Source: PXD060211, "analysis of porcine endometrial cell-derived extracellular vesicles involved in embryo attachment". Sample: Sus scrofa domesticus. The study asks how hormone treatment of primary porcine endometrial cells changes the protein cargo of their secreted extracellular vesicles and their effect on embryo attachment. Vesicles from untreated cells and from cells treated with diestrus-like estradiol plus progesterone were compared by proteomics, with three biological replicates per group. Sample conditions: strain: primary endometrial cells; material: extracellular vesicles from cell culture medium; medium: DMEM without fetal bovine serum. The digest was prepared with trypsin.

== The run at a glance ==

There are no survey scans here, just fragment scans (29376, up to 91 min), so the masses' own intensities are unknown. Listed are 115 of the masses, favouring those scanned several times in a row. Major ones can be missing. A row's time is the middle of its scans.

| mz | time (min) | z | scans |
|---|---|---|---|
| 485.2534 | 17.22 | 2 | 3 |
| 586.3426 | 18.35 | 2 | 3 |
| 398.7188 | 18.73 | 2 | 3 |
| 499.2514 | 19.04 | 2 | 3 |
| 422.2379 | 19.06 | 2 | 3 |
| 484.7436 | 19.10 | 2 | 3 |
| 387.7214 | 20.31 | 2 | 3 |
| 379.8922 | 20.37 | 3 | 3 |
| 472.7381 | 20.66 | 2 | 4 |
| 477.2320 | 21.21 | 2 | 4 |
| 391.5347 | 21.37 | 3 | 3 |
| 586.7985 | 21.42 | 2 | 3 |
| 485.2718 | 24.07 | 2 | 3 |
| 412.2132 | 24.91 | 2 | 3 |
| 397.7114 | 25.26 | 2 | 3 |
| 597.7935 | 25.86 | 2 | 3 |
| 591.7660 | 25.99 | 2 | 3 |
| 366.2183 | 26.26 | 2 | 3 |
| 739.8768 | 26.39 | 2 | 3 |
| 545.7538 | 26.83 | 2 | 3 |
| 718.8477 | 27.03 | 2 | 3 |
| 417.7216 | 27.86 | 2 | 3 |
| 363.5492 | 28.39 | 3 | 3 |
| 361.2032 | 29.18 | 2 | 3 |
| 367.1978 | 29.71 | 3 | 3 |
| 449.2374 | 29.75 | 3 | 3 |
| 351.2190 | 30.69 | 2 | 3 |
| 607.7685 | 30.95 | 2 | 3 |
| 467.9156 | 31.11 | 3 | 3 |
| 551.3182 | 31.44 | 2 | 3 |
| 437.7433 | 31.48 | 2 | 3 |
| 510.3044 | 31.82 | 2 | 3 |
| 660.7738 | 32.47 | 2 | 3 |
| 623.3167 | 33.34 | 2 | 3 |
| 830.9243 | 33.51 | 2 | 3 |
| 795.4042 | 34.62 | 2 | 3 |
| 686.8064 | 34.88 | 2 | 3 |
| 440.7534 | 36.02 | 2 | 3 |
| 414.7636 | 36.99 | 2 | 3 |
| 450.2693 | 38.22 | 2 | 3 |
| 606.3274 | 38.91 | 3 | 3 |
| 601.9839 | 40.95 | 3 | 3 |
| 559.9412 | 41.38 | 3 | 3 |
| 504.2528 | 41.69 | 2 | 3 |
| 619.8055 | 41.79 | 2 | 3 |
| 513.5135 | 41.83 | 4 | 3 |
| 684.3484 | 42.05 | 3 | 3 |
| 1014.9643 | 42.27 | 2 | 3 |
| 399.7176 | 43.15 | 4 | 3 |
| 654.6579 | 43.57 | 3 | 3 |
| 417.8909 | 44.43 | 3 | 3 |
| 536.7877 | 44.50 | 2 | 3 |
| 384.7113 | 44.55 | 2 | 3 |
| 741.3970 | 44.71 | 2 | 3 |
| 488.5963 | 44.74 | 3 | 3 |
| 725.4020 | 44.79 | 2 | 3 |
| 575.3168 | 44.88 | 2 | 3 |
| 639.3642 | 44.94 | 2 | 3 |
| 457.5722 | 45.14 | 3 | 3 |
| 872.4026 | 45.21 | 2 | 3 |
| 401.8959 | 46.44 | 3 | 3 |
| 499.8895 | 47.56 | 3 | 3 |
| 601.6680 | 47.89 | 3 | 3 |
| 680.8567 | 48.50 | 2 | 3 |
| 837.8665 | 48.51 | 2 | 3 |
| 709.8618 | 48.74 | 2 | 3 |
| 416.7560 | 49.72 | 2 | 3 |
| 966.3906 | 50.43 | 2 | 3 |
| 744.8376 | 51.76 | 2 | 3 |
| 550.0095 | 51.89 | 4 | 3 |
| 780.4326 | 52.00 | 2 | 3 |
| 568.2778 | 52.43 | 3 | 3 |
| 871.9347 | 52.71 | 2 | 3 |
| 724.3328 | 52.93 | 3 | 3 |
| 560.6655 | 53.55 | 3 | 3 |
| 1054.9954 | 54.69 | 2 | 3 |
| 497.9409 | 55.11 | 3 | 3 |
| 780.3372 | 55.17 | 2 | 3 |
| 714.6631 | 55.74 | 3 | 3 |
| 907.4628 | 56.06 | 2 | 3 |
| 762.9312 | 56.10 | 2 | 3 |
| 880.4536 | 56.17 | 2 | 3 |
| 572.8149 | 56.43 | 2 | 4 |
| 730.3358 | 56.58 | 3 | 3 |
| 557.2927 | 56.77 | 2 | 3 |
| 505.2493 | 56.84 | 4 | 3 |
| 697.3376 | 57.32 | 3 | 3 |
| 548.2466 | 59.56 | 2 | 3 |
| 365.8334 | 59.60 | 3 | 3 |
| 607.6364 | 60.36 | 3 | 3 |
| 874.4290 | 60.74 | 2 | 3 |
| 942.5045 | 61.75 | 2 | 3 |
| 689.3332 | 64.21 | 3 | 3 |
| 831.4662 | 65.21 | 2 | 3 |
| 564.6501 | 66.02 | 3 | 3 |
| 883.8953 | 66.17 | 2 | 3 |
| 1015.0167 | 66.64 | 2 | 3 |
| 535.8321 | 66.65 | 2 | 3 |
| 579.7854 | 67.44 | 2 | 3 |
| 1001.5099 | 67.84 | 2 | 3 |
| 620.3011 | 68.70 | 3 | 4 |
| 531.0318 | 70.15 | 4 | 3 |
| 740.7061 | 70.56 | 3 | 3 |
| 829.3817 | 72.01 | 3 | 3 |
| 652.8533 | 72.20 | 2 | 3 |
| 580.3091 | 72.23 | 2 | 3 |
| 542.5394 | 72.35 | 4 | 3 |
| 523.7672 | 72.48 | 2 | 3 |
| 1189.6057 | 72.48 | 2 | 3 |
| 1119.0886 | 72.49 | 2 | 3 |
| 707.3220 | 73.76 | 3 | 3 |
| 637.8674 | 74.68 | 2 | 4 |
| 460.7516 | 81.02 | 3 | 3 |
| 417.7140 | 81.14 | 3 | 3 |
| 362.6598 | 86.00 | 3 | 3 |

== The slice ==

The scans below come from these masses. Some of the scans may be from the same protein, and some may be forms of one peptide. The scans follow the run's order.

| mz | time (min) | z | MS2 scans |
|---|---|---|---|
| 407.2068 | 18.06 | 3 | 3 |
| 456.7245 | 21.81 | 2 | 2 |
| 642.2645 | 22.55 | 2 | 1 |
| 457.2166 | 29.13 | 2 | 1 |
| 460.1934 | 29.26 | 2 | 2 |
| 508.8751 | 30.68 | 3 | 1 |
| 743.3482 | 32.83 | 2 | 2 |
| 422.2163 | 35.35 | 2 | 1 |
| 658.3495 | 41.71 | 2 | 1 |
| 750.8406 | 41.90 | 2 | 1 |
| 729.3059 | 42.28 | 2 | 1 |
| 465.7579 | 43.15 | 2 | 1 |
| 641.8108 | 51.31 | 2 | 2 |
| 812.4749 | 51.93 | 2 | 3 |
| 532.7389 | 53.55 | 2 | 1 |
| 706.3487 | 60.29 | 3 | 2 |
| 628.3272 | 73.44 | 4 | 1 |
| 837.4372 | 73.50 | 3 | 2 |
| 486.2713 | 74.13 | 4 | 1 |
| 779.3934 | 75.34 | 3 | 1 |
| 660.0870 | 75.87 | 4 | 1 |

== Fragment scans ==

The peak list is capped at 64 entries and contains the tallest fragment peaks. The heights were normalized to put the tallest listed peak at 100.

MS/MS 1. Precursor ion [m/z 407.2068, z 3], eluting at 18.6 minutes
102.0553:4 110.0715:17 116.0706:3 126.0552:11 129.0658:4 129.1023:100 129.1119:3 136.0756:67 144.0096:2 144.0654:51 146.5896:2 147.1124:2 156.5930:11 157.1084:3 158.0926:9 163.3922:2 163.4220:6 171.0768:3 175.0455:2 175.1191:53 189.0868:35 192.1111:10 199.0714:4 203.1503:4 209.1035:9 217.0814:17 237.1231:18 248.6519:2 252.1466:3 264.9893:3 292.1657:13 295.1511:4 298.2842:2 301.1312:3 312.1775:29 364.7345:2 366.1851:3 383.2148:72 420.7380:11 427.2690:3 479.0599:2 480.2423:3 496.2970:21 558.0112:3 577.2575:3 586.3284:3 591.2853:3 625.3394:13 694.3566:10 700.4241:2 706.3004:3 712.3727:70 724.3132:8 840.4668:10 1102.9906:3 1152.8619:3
Peak identities: y3 (383.2148); y6 (712.3727); immonium Y (136.0756); y1 (175.1191); a2 (189.0868); y2 (312.1775); y4 (496.2970); b2 (217.0814); immonium H (110.0715); y5 (625.3394); int YK (292.1657); y7^2 (420.7380); y2^2 (156.5930); y3^2 (192.1111); y7 (840.4668); y6-18 (694.3566); y1-17 (158.0926); int AH (209.1035); b6 (724.3132); y2-17 (295.1511); b2-18 (199.0714); immonium E (102.0553); immonium R (129.1119); y1-18 (157.1084); int TYKS (480.2423); b5-18 (577.2575); y3-17 (366.1851); b6-18 (706.3004); y4^2 (248.6519)
Sequence: DTYKSEIAHR
P(correct): 0.99
From: Albumin (ALB, P08835)

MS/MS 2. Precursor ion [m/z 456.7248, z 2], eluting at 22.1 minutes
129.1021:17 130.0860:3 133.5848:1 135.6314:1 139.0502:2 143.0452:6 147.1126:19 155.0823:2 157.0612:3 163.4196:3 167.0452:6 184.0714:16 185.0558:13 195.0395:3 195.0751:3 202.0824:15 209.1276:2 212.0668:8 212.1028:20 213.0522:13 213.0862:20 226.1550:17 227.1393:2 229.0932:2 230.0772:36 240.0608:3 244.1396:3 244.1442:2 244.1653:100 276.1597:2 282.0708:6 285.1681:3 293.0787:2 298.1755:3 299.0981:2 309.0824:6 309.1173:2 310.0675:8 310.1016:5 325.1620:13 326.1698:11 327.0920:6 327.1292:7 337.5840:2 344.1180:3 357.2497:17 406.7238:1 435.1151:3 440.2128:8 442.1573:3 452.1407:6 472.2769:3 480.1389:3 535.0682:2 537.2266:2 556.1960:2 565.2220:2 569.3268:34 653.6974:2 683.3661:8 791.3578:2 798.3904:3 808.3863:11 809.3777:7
Peak identities: y2 (244.1653); b2 (230.0772); y5 (569.3268); int NP (212.1028); int PD (213.0862); y1 (147.1126); y3 (357.2497); y1-18 (129.1021); y2-18 (226.1550); a2 (202.0824); b2-17 (213.0522); int PDI (326.1698); b2-18 (212.0668); int NPDI (440.2128); y6 (683.3661); int DNP (327.1292); b3-17 (327.0920); y1-17 (130.0860); int DNPD (442.1573); y5^2 (285.1681); y4 (472.2769); b3 (344.1180); y7 (798.3904); y2-17 (227.1393); b5 (556.1960); y5-18^2 (276.1597)
Sequence: NDNPDIPK
P(correct): 0.99
From: Albumin (ALB, P08835)

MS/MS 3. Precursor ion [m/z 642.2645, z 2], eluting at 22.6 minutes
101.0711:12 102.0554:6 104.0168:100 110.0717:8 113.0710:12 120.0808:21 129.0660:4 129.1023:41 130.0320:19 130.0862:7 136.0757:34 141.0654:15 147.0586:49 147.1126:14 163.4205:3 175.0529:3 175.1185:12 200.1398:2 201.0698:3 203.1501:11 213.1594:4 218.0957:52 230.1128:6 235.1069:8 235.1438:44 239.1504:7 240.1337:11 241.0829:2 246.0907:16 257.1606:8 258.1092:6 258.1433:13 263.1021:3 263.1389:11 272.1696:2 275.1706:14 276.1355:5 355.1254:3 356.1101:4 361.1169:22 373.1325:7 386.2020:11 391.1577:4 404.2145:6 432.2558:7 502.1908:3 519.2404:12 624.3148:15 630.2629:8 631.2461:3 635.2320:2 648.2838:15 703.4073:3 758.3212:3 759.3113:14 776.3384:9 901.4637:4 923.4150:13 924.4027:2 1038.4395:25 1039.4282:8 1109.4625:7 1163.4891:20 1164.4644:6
Peak identities: a2 (218.0957); a1 (147.0586); y1-18 (129.1023); y8 (1038.4395); b3 (361.1169); immonium F (120.0808); b2 (246.0907); y5 (648.2838); y1 (147.1126); y2 (275.1706); y6-17 (759.3113); y7 (923.4150); y2-17 (258.1433); y4 (519.2404); immonium Q (101.0711); y3-18 (386.2020); y6 (776.3384); y2-18 (257.1606); int DF-28 (235.1069); y9 (1109.4625); y1-17 (130.0862); int QED (373.1325); int QE (258.1092); immonium E (102.0554); int QE-28 (230.1128); y3 (404.2145); int FQ (276.1355); int DFQ (391.1577); int DF (263.1021); int QED-18 (355.1254)
Sequence: C[+71.0371]ADFQEDEQK
P(correct): 0.90
From: Albumin (ALB, P08835)

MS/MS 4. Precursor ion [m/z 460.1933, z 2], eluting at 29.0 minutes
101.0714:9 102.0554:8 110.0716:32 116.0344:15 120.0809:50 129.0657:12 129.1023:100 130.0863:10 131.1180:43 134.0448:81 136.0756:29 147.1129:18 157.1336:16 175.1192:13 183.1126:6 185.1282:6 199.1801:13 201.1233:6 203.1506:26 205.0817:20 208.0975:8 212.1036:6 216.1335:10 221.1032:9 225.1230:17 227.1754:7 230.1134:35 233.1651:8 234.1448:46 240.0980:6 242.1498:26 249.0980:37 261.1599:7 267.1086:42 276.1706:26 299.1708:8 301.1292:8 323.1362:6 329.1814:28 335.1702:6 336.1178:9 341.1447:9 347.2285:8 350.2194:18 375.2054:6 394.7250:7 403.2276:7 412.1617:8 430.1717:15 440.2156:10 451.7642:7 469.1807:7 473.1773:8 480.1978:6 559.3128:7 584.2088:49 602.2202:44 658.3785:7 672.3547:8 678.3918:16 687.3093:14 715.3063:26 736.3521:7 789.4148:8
Peak identities: y1 (134.0448); b5-18 (584.2088); b5 (602.2202); b2 (267.1086); b2-18 (249.0980); immonium H (110.0716); immonium Y (136.0756); b6 (715.3063); y2 (205.0817); y1-18 (116.0344); b3 (430.1717); a6 (687.3093); int YGD (336.1178); int HYGD (473.1773); b3-18 (412.1617); a1 (102.0554); b4-18 (469.1807)
Sequence: EHYGDLAD
P(correct): 0.98
From: Albumin (ALB, P08835)

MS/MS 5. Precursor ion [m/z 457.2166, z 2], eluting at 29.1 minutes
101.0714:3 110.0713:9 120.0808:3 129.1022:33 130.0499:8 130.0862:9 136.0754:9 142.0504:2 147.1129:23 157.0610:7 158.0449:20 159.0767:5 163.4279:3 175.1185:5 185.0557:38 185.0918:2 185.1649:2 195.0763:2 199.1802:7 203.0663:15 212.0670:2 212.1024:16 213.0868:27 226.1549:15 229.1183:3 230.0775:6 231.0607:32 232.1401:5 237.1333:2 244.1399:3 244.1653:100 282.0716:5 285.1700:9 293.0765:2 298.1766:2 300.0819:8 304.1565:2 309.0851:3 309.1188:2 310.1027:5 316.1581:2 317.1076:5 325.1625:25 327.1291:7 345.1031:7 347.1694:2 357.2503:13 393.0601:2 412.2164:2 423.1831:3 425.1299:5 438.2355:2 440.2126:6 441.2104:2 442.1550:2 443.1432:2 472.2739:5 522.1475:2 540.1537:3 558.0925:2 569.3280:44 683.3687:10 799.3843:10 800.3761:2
Compared with scan 2, the neutral mass is about 0.98 Da heavier. Shared peaks include scan 2's y1, y2, y3, y4, y5, y5^2 and y6. Shifted by that mass: that scan's b2 to 231.0607, b3 to 345.1031.
Peak identities: y2 (244.1653); y5 (569.3280); y1-18 (129.1022); b2 (231.0607); int PD (213.0868); y1 (147.1129); int NP (212.1024); a2 (203.0663); y2-18 (226.1549); y3 (357.2503); y6 (683.3687); y5^2 (285.1700); y1-17 (130.0862); b3 (345.1031); int DNP (327.1291); int NPDI (440.2126); int DN (230.0775); a3 (317.1076); y4 (472.2739); b4-17 (425.1299); b5-17 (540.1537); int DI (229.1183); int PD-28 (185.0918); b4 (442.1550)
Sequence: N[+0.9840]DNPDIPK
P(correct): 0.65
Also possible: NDN[+0.9840]PDIPK (confidence 0.15)
The fragments leave the site open.
From: Albumin (ALB, P08835)

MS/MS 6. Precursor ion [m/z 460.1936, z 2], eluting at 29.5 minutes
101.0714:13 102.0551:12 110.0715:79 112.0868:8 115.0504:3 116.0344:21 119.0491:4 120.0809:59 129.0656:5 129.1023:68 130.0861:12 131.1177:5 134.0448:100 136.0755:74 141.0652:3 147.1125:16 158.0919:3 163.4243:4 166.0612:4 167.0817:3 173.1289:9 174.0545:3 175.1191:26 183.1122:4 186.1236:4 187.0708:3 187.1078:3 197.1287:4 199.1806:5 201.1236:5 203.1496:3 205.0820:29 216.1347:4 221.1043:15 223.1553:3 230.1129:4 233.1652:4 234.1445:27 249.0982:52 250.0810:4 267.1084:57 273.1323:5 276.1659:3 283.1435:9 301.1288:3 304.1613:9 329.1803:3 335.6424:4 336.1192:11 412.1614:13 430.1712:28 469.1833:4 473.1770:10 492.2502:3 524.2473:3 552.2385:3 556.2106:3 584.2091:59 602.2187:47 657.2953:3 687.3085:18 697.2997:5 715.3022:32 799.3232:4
Same precursor as scan 4. Recurring here: that scan's b2, b3, b5, b6, y1 and y2.
Peak identities: y1 (134.0448); immonium H (110.0715); immonium Y (136.0755); b5-18 (584.2091); b2 (267.1084); b2-18 (249.0982); b5 (602.2187); b6 (715.3022); y2 (205.0820); b3 (430.1712); y1-18 (116.0344); a6 (687.3085); b3-18 (412.1614); a1 (102.0551); int YGD (336.1192); int HYGD (473.1770); b6-18 (697.2997); int HY-28 (273.1323); b4-18 (469.1833); int HY (301.1288); y2-18 (187.0708)
Sequence: EHYGDLAD
P(correct): 0.98
From: Albumin (ALB, P08835)

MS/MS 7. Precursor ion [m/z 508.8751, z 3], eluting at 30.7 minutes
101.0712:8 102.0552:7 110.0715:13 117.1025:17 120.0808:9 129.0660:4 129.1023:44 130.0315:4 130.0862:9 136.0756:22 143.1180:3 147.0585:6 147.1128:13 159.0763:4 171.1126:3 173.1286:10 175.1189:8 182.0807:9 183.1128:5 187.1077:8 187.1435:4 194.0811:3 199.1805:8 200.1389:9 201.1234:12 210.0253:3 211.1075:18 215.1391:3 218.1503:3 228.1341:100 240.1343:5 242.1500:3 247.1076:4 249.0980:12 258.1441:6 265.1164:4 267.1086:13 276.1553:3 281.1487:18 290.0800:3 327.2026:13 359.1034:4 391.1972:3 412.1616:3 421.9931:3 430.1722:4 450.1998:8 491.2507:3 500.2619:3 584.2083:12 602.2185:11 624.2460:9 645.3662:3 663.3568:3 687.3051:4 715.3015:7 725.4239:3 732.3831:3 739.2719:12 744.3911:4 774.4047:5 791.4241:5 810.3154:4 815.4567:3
Against scan 6, this peptide measures about 605.23 Da heavier. Recurring here: scan 6's b2, b3, b5 and b6. Moved by the same mass: that scan's y1 to 739.2719 (y5 here), y2 to 810.3154 (y6 here).
Peak identities: y1-18 (129.1023); immonium Y (136.0756); b2 (267.1086); y1 (147.1128); immonium H (110.0715); b2-18 (249.0980); y5 (739.2719); b5-18 (584.2083); b5 (602.2185); y4 (624.2460); y1-17 (130.0862); y3 (450.1998); b6 (715.3015); a1 (102.0552); y2-18 (258.1441); y6 (810.3154); a6 (687.3051); b3 (430.1722); y2 (276.1553); b3-18 (412.1616)
Sequence: EHYGDLADC[+71.0371]C[+71.0371]EK
P(correct): 0.90
From: Albumin (ALB, P08835)

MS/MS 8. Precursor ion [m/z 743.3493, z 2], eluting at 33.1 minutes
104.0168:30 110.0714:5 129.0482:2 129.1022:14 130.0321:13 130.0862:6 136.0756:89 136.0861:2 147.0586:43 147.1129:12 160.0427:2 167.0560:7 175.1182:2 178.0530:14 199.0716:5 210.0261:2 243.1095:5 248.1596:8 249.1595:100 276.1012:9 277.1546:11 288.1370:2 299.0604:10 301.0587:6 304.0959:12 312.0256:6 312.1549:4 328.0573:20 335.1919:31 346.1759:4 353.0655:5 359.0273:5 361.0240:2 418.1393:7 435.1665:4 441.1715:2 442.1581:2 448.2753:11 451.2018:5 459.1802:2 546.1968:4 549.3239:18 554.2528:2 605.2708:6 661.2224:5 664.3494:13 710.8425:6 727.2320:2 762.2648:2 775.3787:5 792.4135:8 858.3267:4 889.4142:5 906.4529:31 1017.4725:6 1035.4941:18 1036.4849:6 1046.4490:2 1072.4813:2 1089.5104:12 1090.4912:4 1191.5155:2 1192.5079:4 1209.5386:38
Peak identities: a2 (249.1595); immonium Y (136.0756); y10 (1209.5386); y8 (906.4529); y3 (335.1919); y9 (1035.4941); y5 (549.3239); y1-18 (129.1022); y6 (664.3494); y1 (147.1129); int C[+71.0371]E (304.0959); y4 (448.2753); b2 (277.1546); int C[+71.0371]E-28 (276.1012); y2 (248.1596); y7 (792.4135); int C[+71.0371]EN (418.1393); y1-17 (130.0862); y10^2 (605.2708); int NQ (243.1095); y7-17 (775.3787); b3 (451.2018); y10-17 (1192.5079); int C[+71.0371]ENQ (546.1968); int NQDT (459.1802); int IC[+71.0371] (288.1370)
Sequence: YIC[+71.0371]ENQDTISTK
P(correct): 0.90
From: Albumin (ALB, P08835)

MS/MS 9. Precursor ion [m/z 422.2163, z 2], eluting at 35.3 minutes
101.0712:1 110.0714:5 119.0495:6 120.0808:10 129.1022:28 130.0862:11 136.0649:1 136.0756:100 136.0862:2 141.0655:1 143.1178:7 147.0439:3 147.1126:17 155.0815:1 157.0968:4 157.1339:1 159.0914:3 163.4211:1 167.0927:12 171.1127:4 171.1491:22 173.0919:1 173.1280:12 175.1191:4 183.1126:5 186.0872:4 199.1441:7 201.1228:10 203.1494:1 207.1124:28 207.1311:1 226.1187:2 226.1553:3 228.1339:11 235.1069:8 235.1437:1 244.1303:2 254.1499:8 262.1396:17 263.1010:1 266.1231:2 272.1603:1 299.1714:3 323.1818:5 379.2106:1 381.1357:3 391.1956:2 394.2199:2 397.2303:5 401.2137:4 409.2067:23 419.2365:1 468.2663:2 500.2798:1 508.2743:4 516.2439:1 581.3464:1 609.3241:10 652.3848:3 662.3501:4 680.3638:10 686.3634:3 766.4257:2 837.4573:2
Peak identities: immonium Y (136.0756); a2 (207.1124); y1-18 (129.1022); y3 (409.2067); y2 (262.1396); y1 (147.1126); int TV-28 (173.1280); y1-17 (130.0862); y6 (680.3638); immonium F (120.0808); int TV (201.1228); y5 (609.3241); int ATV-18 (254.1499); b2 (235.1069); int TV-18 (183.1126); y4 (508.2743); y6-18 (662.3501); y3-18 (391.1956); y2-18 (244.1303); int AT (173.0919); int FD (263.1010); int ATV (272.1603); int AT-18 (155.0815)
Sequence: YATVFDK
P(correct): 0.99
From: Albumin (ALB, P08835)

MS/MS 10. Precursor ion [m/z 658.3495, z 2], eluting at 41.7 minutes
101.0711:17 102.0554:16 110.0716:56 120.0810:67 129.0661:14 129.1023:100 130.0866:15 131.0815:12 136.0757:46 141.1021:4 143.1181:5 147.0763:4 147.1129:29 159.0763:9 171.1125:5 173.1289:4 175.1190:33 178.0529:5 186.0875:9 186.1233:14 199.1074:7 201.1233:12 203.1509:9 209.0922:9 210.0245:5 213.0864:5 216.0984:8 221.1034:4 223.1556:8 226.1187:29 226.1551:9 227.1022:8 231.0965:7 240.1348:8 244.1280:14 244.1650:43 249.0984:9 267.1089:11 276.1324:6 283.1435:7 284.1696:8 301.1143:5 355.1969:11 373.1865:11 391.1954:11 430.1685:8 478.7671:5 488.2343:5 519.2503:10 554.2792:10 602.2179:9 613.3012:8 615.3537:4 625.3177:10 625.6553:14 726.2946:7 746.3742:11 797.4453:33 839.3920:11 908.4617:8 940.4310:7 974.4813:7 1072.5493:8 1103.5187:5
Peak identities: y1-18 (129.1023); immonium F (120.0810); y2 (244.1650); y7 (797.4453); y1 (147.1129); b2-18 (226.1187); immonium Q (101.0711); immonium E (102.0554); y1-17 (130.0866); b2 (244.1280); y3-18 (355.1969); b3 (391.1954); b3-18 (373.1865); int PLVDE (554.2792); b4 (519.2503); y2-18 (226.1551); y8-17 (908.4617); b9 (1072.5493); b2-17 (227.1022); y4 (488.2343)
Sequence: DKFQPLVDEPK
P(correct): 0.99
From: Albumin (ALB, P08835)

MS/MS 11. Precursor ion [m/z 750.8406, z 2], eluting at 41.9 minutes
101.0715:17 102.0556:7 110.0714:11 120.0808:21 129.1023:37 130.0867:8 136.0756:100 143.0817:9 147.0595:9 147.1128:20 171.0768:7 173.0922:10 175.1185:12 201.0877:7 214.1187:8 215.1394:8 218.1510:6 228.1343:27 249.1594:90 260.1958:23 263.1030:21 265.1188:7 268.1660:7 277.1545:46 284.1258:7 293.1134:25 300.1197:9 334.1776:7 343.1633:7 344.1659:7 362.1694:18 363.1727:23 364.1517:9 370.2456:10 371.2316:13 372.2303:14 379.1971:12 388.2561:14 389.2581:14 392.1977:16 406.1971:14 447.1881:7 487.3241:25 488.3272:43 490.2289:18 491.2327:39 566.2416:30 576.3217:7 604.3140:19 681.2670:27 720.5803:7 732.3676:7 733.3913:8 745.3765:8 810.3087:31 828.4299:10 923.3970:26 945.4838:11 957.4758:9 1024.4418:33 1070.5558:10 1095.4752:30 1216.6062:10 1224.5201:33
Peak identities: immonium Y (136.0756); a2 (249.1594); b2 (277.1545); y1-18 (129.1023); y10 (1224.5201); y8 (1024.4418); y6 (810.3087); y4 (566.2416); y9 (1095.4752); y5 (681.2670); y7 (923.3970); int YE (293.1134); y1 (147.1128); y3 (392.1977); b3 (406.1971); int AT (173.0922); int YEA (364.1517); y1-17 (130.0867); int TL (215.1394); immonium E (102.0556); int YE-28 (265.1188); int EA (201.0877); y2 (218.1510)
Sequence: IYEATLEDC[+71.0371]C[+71.0371]AK
P(correct): 0.45
Also possible: LYEATLEDC[+71.0371]C[+71.0371]AK (confidence 0.45)
The I/L forms fit the peaks equally well.
From: Albumin (ALB, P08835)

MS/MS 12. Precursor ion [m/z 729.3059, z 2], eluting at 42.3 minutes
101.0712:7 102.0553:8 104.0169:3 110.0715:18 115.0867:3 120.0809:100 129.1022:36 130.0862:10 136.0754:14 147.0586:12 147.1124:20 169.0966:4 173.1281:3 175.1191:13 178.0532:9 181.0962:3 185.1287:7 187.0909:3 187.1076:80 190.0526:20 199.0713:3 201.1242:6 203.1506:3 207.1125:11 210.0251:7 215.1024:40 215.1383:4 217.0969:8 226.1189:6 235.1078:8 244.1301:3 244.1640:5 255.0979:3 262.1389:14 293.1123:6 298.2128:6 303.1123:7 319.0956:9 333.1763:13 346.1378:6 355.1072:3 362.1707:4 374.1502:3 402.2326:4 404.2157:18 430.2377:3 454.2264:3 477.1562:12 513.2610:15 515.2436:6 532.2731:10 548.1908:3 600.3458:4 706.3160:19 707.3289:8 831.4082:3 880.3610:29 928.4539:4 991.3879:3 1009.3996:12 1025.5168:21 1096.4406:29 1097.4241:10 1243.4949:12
Peak identities: immonium F (120.0809); a2 (187.1076); b2 (215.1024); y1-18 (129.1022); y7 (880.3610); y9 (1096.4406); y1 (147.1124); y6 (706.3160); y4 (404.2157); y2 (262.1389); y3 (333.1763); int C[+71.0371]C[+71.0371]Q (477.1562); y10 (1243.4949); y8 (1009.3996); int FS-28 (207.1125); y1-17 (130.0862); y5 (532.2731); int FS (235.1078); immonium E (102.0553); int FS-18 (217.0969); immonium Q (101.0712); int C[+71.0371]Q (303.1123); y5-17 (515.2436); b3 (362.1707); int C[+71.0371]QA (374.1502); y8-18 (991.3879); y2-18 (244.1301); int C[+71.0371]C[+71.0371]QA (548.1908)
Sequence: DVFSEC[+71.0371]C[+71.0371]QAADK
P(correct): 0.90
From: Albumin (ALB, P08835)

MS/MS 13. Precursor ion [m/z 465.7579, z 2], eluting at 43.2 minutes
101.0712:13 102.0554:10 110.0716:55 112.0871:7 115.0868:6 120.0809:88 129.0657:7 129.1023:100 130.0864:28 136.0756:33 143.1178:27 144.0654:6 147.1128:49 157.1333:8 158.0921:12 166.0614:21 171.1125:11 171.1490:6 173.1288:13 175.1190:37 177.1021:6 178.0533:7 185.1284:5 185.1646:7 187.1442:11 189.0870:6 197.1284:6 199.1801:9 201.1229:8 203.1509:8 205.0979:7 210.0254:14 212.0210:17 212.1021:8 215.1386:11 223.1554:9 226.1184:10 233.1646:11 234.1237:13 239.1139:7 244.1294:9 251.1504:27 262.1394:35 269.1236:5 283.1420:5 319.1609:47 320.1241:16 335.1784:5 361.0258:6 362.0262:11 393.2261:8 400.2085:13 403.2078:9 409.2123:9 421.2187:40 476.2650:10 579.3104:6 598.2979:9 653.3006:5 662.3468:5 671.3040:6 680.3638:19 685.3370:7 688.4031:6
Peak identities: y1-18 (129.1023); immonium F (120.0809); immonium H (110.0716); y1 (147.1128); y3 (319.1609); y2 (262.1394); y1-17 (130.0864); b2 (251.1504); y6 (680.3638); int FGD (320.1241); y7-18^2 (400.2085); y2-18 (244.1294); y7^2 (409.2123); a2 (223.1554); y5 (579.3104); y6-18 (662.3468)
Sequence: IHTLFGDK
P(correct): 0.75
Also possible: LHTLFGDK (confidence 0.20)
The I/L forms fit the peaks equally well.
From: Albumin (ALB, P08835)

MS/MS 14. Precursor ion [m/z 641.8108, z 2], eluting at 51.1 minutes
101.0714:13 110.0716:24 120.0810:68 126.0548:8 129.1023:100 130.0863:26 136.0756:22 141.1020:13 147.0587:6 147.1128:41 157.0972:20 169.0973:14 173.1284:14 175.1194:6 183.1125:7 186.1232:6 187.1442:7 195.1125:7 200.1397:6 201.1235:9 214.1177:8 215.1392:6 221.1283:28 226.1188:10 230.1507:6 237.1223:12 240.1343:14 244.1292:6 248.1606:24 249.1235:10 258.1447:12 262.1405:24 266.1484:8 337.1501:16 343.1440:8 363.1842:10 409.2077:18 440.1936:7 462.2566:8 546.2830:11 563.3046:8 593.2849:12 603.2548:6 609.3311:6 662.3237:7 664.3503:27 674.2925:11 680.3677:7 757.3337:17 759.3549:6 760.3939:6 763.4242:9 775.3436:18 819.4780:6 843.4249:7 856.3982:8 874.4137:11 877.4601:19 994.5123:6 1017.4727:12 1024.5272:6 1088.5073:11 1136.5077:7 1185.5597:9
Relative to scan 9, this peptide measures about 439.19 Da heavier. Recurring here: that scan's y1, y2, y3, y5 and y6. Shifted by that mass: scan 9's b2 to 674.2925 (b6 here).
Peak identities: y1-18 (129.1023); immonium F (120.0810); y1 (147.1128); y1-17 (130.0863); y2 (262.1405); immonium Y (136.0756); y3 (409.2077); b7 (775.3436); b7-18 (757.3337); int TV-28 (173.1284); int PA (169.0973); int PA-28 (141.1020); y8 (1017.4727); y10^2 (593.2849); b6 (674.2925); b8 (874.4137); y9 (1088.5073); int TV (201.1235); y10 (1185.5597); b3 (266.1484); int PAC[+71.0371] (343.1440); b8-18 (856.3982); int TV-18 (183.1125); b10 (1136.5077); b2 (195.1125); y7 (843.4249); b4 (440.1936); y6 (680.3677); b5 (603.2548); y2-18 (244.1292); y5 (609.3311)
Sequence: PPAC[+71.0371]YATVFDK
P(correct): 0.90
From: Albumin (ALB, P08835)

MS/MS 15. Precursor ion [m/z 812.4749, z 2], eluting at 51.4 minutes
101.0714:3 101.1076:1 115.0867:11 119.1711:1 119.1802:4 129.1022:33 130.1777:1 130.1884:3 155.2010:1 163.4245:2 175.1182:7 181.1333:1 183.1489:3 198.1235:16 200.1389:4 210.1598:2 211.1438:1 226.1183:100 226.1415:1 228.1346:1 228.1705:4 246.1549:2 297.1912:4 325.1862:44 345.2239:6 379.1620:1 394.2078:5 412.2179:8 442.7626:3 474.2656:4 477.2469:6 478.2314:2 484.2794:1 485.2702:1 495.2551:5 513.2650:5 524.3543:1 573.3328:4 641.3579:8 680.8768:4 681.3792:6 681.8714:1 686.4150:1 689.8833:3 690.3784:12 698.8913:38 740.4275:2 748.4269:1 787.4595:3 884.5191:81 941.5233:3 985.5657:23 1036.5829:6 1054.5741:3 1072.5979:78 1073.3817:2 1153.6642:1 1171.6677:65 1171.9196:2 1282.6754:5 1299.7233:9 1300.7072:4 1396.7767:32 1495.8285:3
Peak identities: int PQ (226.1183); y8 (884.5191); y10 (1072.5979); y11 (1171.6677); int VPQ (325.1862); y13^2 (698.8913); y13 (1396.7767); y9 (985.5657); int PQ-28 (198.1235); y13-17^2 (690.3784); y12 (1299.7233); int PQVS (412.2179); y12-18^2 (641.3579); y1 (175.1182); y3 (345.2239); b13-17^2 (681.3792); int PQVST (513.2650); b2 (228.1705); y4 (474.2656); int QV-28 (200.1389); y5 (573.3328); y7 (787.4595); y8^2 (442.7626); immonium Q (101.0714); y13-18^2 (689.8833); y14 (1495.8285); b2-18 (210.1598); b7 (740.4275); y2 (246.1549); y14^2 (748.4269); y9-18^2 (484.2794); b2-17 (211.1438); int QV (228.1346); y6 (686.4150); y11-18 (1153.6642); a1 (101.1076)
Sequence: KVPQVSTPTLVEVAR
P(correct): 0.99
From: Albumin (ALB, P08835)

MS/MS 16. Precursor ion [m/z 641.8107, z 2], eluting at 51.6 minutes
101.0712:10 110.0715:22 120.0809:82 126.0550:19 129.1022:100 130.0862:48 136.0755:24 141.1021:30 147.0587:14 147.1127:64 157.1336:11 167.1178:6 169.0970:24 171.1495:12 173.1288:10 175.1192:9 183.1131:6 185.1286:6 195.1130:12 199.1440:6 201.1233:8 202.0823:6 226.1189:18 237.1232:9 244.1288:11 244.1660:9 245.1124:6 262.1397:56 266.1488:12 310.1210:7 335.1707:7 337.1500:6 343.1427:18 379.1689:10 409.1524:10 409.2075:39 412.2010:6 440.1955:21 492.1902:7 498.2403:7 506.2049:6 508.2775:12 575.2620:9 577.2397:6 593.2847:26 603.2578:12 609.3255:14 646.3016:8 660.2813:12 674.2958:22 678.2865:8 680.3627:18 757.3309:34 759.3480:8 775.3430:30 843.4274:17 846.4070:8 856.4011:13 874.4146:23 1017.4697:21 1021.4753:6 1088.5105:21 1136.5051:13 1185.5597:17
The same precursor as scan 14. Shared peaks include that scan's y3, y5, y6, y7, y8, y9, y10 and y10^2.
Peak identities: y1-18 (129.1022); immonium F (120.0809); y1 (147.1127); y2 (262.1397); y1-17 (130.0862); y3 (409.2075); b7-18 (757.3309); int PA-28 (141.1021); b7 (775.3430); y10^2 (593.2847); immonium Y (136.0755); int PA (169.0970); b8 (874.4146); b6 (674.2958); y8 (1017.4697); b4 (440.1955); y9 (1088.5105); int PAC[+71.0371] (343.1427); y6 (680.3627); y7 (843.4274); y10 (1185.5597); y5 (609.3255); b8-18 (856.4011); b10 (1136.5051); y4 (508.2775); b3 (266.1488); b5 (603.2578); b2 (195.1130); y2-18 (244.1288); int AC[+71.0371]Y (409.1524); int TV-28 (173.1288); a5 (575.2620); a6 (646.3016); int TV (201.1233); int PAC[+71.0371]YAT (678.2865); int PAC[+71.0371]YA (577.2397); a4 (412.2010); b9 (1021.4753); a2 (167.1178); int TV-18 (183.1131); int PAC[+71.0371]Y (506.2049); y2-17 (245.1124)
Sequence: PPAC[+71.0371]YATVFDK
P(correct): 0.90
From: Albumin (ALB, P08835)

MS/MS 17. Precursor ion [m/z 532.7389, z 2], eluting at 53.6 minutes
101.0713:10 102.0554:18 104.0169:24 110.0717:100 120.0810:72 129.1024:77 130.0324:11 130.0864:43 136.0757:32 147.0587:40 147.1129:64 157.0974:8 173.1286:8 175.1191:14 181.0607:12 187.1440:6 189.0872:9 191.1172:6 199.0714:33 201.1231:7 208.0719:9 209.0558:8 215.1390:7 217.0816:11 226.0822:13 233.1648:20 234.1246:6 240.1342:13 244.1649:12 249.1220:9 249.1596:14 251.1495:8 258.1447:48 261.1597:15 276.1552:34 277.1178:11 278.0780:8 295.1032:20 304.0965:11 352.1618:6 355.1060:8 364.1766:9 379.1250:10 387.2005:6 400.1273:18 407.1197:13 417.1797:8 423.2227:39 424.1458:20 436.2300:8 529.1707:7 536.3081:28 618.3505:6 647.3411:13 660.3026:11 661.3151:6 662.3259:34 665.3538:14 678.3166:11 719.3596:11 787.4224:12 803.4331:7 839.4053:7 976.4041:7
Peak identities: y1-18 (129.1024); immonium F (120.0810); y1 (147.1129); y2-18 (258.1447); y1-17 (130.0864); y3 (423.2227); y2 (276.1552); y4 (536.3081); immonium E (102.0554); b3 (400.1273); y5 (665.3538); y5-18 (647.3411); b2 (226.0822); immonium Q (101.0713); b2-18 (208.0719); b2-17 (209.0558); int C[+71.0371]EL (417.1797); b4 (529.1707)
Sequence: [-17.0265]-QNC[+71.0371]ELFEK
P(correct): 0.90
From: Albumin (ALB, P08835)

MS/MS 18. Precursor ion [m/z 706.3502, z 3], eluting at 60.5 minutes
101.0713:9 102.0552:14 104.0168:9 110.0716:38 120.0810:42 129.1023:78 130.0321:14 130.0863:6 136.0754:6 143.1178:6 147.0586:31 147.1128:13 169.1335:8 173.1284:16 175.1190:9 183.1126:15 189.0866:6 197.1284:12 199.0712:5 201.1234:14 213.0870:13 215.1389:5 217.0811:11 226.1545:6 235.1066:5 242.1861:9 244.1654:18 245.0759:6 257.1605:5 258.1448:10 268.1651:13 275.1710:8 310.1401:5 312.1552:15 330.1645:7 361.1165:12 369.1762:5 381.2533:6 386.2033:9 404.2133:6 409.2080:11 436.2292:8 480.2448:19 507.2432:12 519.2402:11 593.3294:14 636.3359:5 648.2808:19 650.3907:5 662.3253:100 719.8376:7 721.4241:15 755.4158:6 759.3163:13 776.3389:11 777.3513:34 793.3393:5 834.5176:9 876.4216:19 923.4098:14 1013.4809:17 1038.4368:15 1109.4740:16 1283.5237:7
Against scan 3, this peptide measures about 833.51 Da heavier. Recurring here: that scan's y2, y3, y4, y5, y6, y7, y8 and y9.
Peak identities: y1-18 (129.1023); immonium F (120.0810); int PDPVA (480.2448); y5 (648.2808); y9 (1109.4740); b7 (721.4241); int DPV (312.1552); y8 (1038.4368); int PDPVAL (593.3294); immonium E (102.0552); y7 (923.4098); y1 (147.1128); y6-17 (759.3163); int PVA (268.1651); int C[+71.0371]AD (361.1165); y4 (519.2402); int PDPV (409.2080); y6 (776.3389); y2-17 (258.1448); y3-18 (386.2033); immonium Q (101.0713); b2 (242.1861); y2 (275.1710); y10 (1283.5237); y1-17 (130.0863); y3 (404.2133); y2-18 (257.1605); int PDP (310.1401); b6 (650.3907)
Sequence: LKPDPVALC[+71.0371]ADFQEDEQK
P(correct): 0.90
From: Albumin (ALB, P08835)

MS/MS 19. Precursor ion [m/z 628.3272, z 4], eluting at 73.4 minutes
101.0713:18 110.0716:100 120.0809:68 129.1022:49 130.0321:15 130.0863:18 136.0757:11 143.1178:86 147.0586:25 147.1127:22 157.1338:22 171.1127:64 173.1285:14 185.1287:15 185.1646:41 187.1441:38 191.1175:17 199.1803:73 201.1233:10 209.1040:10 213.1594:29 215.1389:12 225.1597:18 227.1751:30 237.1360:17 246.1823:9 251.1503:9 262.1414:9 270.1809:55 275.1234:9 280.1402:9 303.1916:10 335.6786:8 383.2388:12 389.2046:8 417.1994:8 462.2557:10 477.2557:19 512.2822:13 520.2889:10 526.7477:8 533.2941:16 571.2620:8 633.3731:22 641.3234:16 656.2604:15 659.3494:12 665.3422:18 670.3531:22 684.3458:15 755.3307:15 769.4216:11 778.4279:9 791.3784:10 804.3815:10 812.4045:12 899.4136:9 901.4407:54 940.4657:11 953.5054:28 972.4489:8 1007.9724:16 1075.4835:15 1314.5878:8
Peak identities: immonium H (110.0716); a2 (143.1178); int LI-28 (199.1803); immonium F (120.0809); b2 (171.1127); b3 (270.1809); y7 (901.4407); y1-18 (129.1022); int LV-28 (185.1646); int LI (227.1751); int LV (213.1594); y1 (147.1127); int IA-28 (157.1338); y1-17 (130.0863); immonium Q (101.0713); int HV (237.1360); y5 (641.3234); y16^2 (1007.9724); y8 (1075.4835); int IA (185.1287); int PYEEHV (755.3307); y4 (512.2822); y3 (383.2388); immonium Y (136.0757); y6 (804.3815); y12^2 (791.3784); y2 (246.1823); int HL (251.1503); y15^2 (972.4489); y10-17 (1314.5878)
Sequence: GLVLIAFSQHLQQC[+71.0371]PYEEHVK
P(correct): 0.90
From: Albumin (ALB, P08835)

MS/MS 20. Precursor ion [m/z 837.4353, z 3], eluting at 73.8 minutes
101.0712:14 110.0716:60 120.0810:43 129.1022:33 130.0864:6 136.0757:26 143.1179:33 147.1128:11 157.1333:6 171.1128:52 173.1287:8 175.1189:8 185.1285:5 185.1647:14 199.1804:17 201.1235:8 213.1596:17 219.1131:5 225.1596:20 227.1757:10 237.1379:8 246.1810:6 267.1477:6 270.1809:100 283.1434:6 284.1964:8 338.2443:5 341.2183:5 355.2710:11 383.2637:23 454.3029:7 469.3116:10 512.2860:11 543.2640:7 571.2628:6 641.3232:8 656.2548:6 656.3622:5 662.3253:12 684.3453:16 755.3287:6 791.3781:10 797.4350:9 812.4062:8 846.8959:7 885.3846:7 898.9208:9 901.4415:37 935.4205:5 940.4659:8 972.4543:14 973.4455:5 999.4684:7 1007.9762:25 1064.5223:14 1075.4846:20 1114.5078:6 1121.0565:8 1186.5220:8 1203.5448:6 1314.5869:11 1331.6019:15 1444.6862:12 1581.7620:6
The same neutral mass as scan 19, in a different charge state and at about the same time. Recurring here: that scan's y2, y4, y5, y7, y8, y12^2, y15^2 and y16^2.
Peak identities: b3 (270.1809); immonium H (110.0716); b2 (171.1128); immonium F (120.0810); y7 (901.4415); y1-18 (129.1022); a2 (143.1179); immonium Y (136.0757); y16^2 (1007.9762); b4 (383.2637); y8 (1075.4846); int LI-28 (199.1804); int LV (213.1596); y10 (1331.6019); immonium Q (101.0712); int LV-28 (185.1647); y15^2 (972.4543); b18^2 (1064.5223); y11 (1444.6862); a4 (355.2710); y1 (147.1128); y4 (512.2860); y10-17 (1314.5869); int LI (227.1757); y12^2 (791.3781); y14^2 (898.9208); y5 (641.3232); y18^2 (1121.0565); y9-17 (1186.5220); y16-17^2 (999.4684); y13-17^2 (846.8959); y9 (1203.5448); y1-17 (130.0864); y12 (1581.7620); y2 (246.1810); int IA-28 (157.1333); int AF (219.1131); int IA (185.1285)
Sequence: GLVLIAFSQHLQQC[+71.0371]PYEEHVK
P(correct): 0.90
From: Albumin (ALB, P08835)

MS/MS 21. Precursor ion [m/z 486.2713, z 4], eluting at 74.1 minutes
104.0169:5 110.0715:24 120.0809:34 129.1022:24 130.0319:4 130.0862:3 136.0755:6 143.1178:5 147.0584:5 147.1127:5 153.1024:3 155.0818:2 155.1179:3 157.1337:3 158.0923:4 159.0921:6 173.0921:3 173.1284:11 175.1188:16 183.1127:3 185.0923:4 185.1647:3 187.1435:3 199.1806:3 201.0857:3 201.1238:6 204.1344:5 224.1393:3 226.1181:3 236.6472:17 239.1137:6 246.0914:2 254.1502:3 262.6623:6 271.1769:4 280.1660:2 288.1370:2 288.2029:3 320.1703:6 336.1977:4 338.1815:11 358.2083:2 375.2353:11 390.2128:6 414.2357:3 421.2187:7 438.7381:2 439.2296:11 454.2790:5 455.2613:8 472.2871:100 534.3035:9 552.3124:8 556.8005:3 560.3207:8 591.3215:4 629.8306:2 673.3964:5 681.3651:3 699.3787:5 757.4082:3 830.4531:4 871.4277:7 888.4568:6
Peak identities: y4 (472.2871); immonium F (120.0809); immonium H (110.0715); y4^2 (236.6472); y1 (175.1188); b4 (439.2296); b3 (338.1815); y3 (375.2353); a2 (173.1284); b5-18 (534.3035); y4-17 (455.2613); b5 (552.3124); b4-18 (421.2187); b8 (871.4277); b3-18 (320.1703); int HT (239.1137); b2 (201.1238); b6 (699.3787); y4-18 (454.2790); int PS (185.0923); y1-17 (158.0923); y7 (830.4531); y2-17 (271.1769); int GDKL (414.2357); b6-18 (681.3651); y2 (288.2029); b2-18 (183.1127); y3-17 (358.2083); int LC[+71.0371] (288.1370); int C[+71.0371]A (246.0914)
Sequence: SIHTLFGDKLC[+71.0371]AIPSLR
P(correct): 0.90
From: Albumin (ALB, P08835)

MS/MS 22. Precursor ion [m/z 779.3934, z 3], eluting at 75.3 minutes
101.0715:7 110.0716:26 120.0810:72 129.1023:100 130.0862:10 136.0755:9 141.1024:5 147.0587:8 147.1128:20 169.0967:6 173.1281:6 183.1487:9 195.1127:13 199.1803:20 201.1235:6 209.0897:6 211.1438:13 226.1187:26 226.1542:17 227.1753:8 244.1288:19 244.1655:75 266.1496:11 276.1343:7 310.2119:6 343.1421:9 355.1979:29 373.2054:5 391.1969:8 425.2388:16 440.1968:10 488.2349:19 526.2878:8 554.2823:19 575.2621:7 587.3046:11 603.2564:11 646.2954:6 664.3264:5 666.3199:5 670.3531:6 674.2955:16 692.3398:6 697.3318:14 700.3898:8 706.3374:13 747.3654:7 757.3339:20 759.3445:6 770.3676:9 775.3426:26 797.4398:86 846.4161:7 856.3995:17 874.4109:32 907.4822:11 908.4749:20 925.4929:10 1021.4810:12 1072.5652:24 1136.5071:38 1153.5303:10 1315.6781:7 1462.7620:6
Relative to scan 14, this peptide measures about 1053.55 Da heavier. The peaks in common include that scan's b3, b4, b5, b6, b7, b8, b10 and y1. Shifted by that mass: that scan's y2 to 1315.6781 (y11 here), y3 to 1462.7620 (y12 here).
Peak identities: y1-18 (129.1023); y7 (797.4398); y2 (244.1655); immonium F (120.0810); b10 (1136.5071); b8 (874.4109); y3-18 (355.1979); int QP (226.1187); b7 (775.3426); y9 (1072.5652); y1 (147.1128); b7-18 (757.3339); y8-17 (908.4749); int PLVDE (554.2823); int DK (244.1288); y4 (488.2349); b8-18 (856.3995); y2-18 (226.1542); int PLVD (425.2388); b6 (674.2955); b12-18^2 (697.3318); int PL (211.1438); b2 (195.1127); b12^2 (706.3374); b9 (1021.4810); b3 (266.1496); y5 (587.3046); y8-18 (907.4822); b5 (603.2564); y8 (925.4929); b4 (440.1968); y1-17 (130.0862); immonium Y (136.0755); int PL-28 (183.1487); int PAC[+71.0371] (343.1421); b13^2 (770.3676); y6 (700.3898); int FDK (391.1969); immonium Q (101.0715); int FQ (276.1343); y11 (1315.6781); a8 (846.4161); a5 (575.2621); int TV (201.1235); int PA (169.0967); int PLV (310.2119); y12 (1462.7620); int TV-28 (173.1281); y3 (373.2054); int PA-28 (141.1024)
Sequence: PPAC[+71.0371]YATVFDKFQPLVDEPK
P(correct): 0.90
From: Albumin (ALB, P08835)

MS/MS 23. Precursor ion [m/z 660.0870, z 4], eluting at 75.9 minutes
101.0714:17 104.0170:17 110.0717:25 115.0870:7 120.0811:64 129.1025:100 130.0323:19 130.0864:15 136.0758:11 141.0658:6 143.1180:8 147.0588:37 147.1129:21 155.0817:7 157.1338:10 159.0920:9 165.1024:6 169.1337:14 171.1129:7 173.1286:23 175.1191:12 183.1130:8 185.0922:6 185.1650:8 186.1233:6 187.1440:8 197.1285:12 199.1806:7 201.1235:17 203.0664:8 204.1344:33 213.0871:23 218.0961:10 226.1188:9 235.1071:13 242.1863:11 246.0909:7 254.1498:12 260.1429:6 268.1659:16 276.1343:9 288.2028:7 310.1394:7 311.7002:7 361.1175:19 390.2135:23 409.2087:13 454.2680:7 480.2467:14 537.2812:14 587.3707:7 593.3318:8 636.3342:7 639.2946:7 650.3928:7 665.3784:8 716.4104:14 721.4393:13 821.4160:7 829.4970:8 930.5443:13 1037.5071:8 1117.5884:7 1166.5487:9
Peak identities: y1-18 (129.1025); immonium F (120.0811); y2 (204.1344); y3 (390.2135); y1 (147.1129); int C[+71.0371]AD (361.1175); immonium Q (101.0714); int PVA (268.1659); y1-17 (130.0864); y4 (537.2812); int PDPVA (480.2467); int PDPV (409.2087); b2 (242.1863); immonium W (159.0920); y9 (1166.5487); int PDPVAL (593.3318); y8 (1037.5071); y5 (665.3784); int PDP (310.1394); b6 (650.3928); y10-17^2 (639.2946); b4 (454.2680); y2-18 (186.1233)
Sequence: LKPDPVALC[+71.0371]ADFQEDEQKFWGK with an M+2 precursor
P(correct): 0.90
From: Albumin (ALB, P08835)

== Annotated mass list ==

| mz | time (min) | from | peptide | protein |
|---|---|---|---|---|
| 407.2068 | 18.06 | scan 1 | DTYKSEIAHR | ALB |
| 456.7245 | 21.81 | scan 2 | NDNPDIPK | ALB |
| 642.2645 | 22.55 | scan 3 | C[+71.0371]ADFQEDEQK | ALB |
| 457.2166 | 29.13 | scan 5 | N[+0.9840]DNPDIPK (site uncertain) | ALB |
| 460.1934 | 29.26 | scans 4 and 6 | EHYGDLAD | ALB |
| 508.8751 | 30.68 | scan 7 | EHYGDLADC[+71.0371]C[+71.0371]EK | ALB |
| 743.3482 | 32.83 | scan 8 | YIC[+71.0371]ENQDTISTK | ALB |
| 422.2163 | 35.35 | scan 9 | YATVFDK | ALB |
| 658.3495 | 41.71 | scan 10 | DKFQPLVDEPK | ALB |
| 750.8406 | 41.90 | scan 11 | IYEATLEDC[+71.0371]C[+71.0371]AK (I or L uncertain) | ALB |
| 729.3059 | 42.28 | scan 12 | DVFSEC[+71.0371]C[+71.0371]QAADK | ALB |
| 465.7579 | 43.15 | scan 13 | IHTLFGDK (I or L uncertain) | ALB |
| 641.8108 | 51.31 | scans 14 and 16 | PPAC[+71.0371]YATVFDK | ALB |
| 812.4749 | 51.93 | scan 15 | KVPQVSTPTLVEVAR | ALB |
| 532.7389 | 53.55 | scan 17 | [-17.0265]-QNC[+71.0371]ELFEK | ALB |
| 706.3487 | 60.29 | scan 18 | LKPDPVALC[+71.0371]ADFQEDEQK | ALB |
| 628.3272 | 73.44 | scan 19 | GLVLIAFSQHLQQC[+71.0371]PYEEHVK | ALB |
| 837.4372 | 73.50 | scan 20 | GLVLIAFSQHLQQC[+71.0371]PYEEHVK | ALB |
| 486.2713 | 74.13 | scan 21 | SIHTLFGDKLC[+71.0371]AIPSLR | ALB |
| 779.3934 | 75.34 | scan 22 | PPAC[+71.0371]YATVFDKFQPLVDEPK | ALB |
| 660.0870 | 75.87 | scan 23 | LKPDPVALC[+71.0371]ADFQEDEQKFWGK with an M+2 precursor | ALB |

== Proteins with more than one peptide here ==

- Scans 1, 2, 3, 4, 5, 6, 7, 8, 9, 10, 11, 12, 13, 14, 15, 16, 17, 18, 19, 20, 21, 22 and 23: 19 peptides of Albumin (ALB, P08835). These scans cover residues 25-34, 45-65, 89-117, 131-160, 186-197, 286-297, 375-386, 389-408, 413-420 and 437-451 of its 607 residues.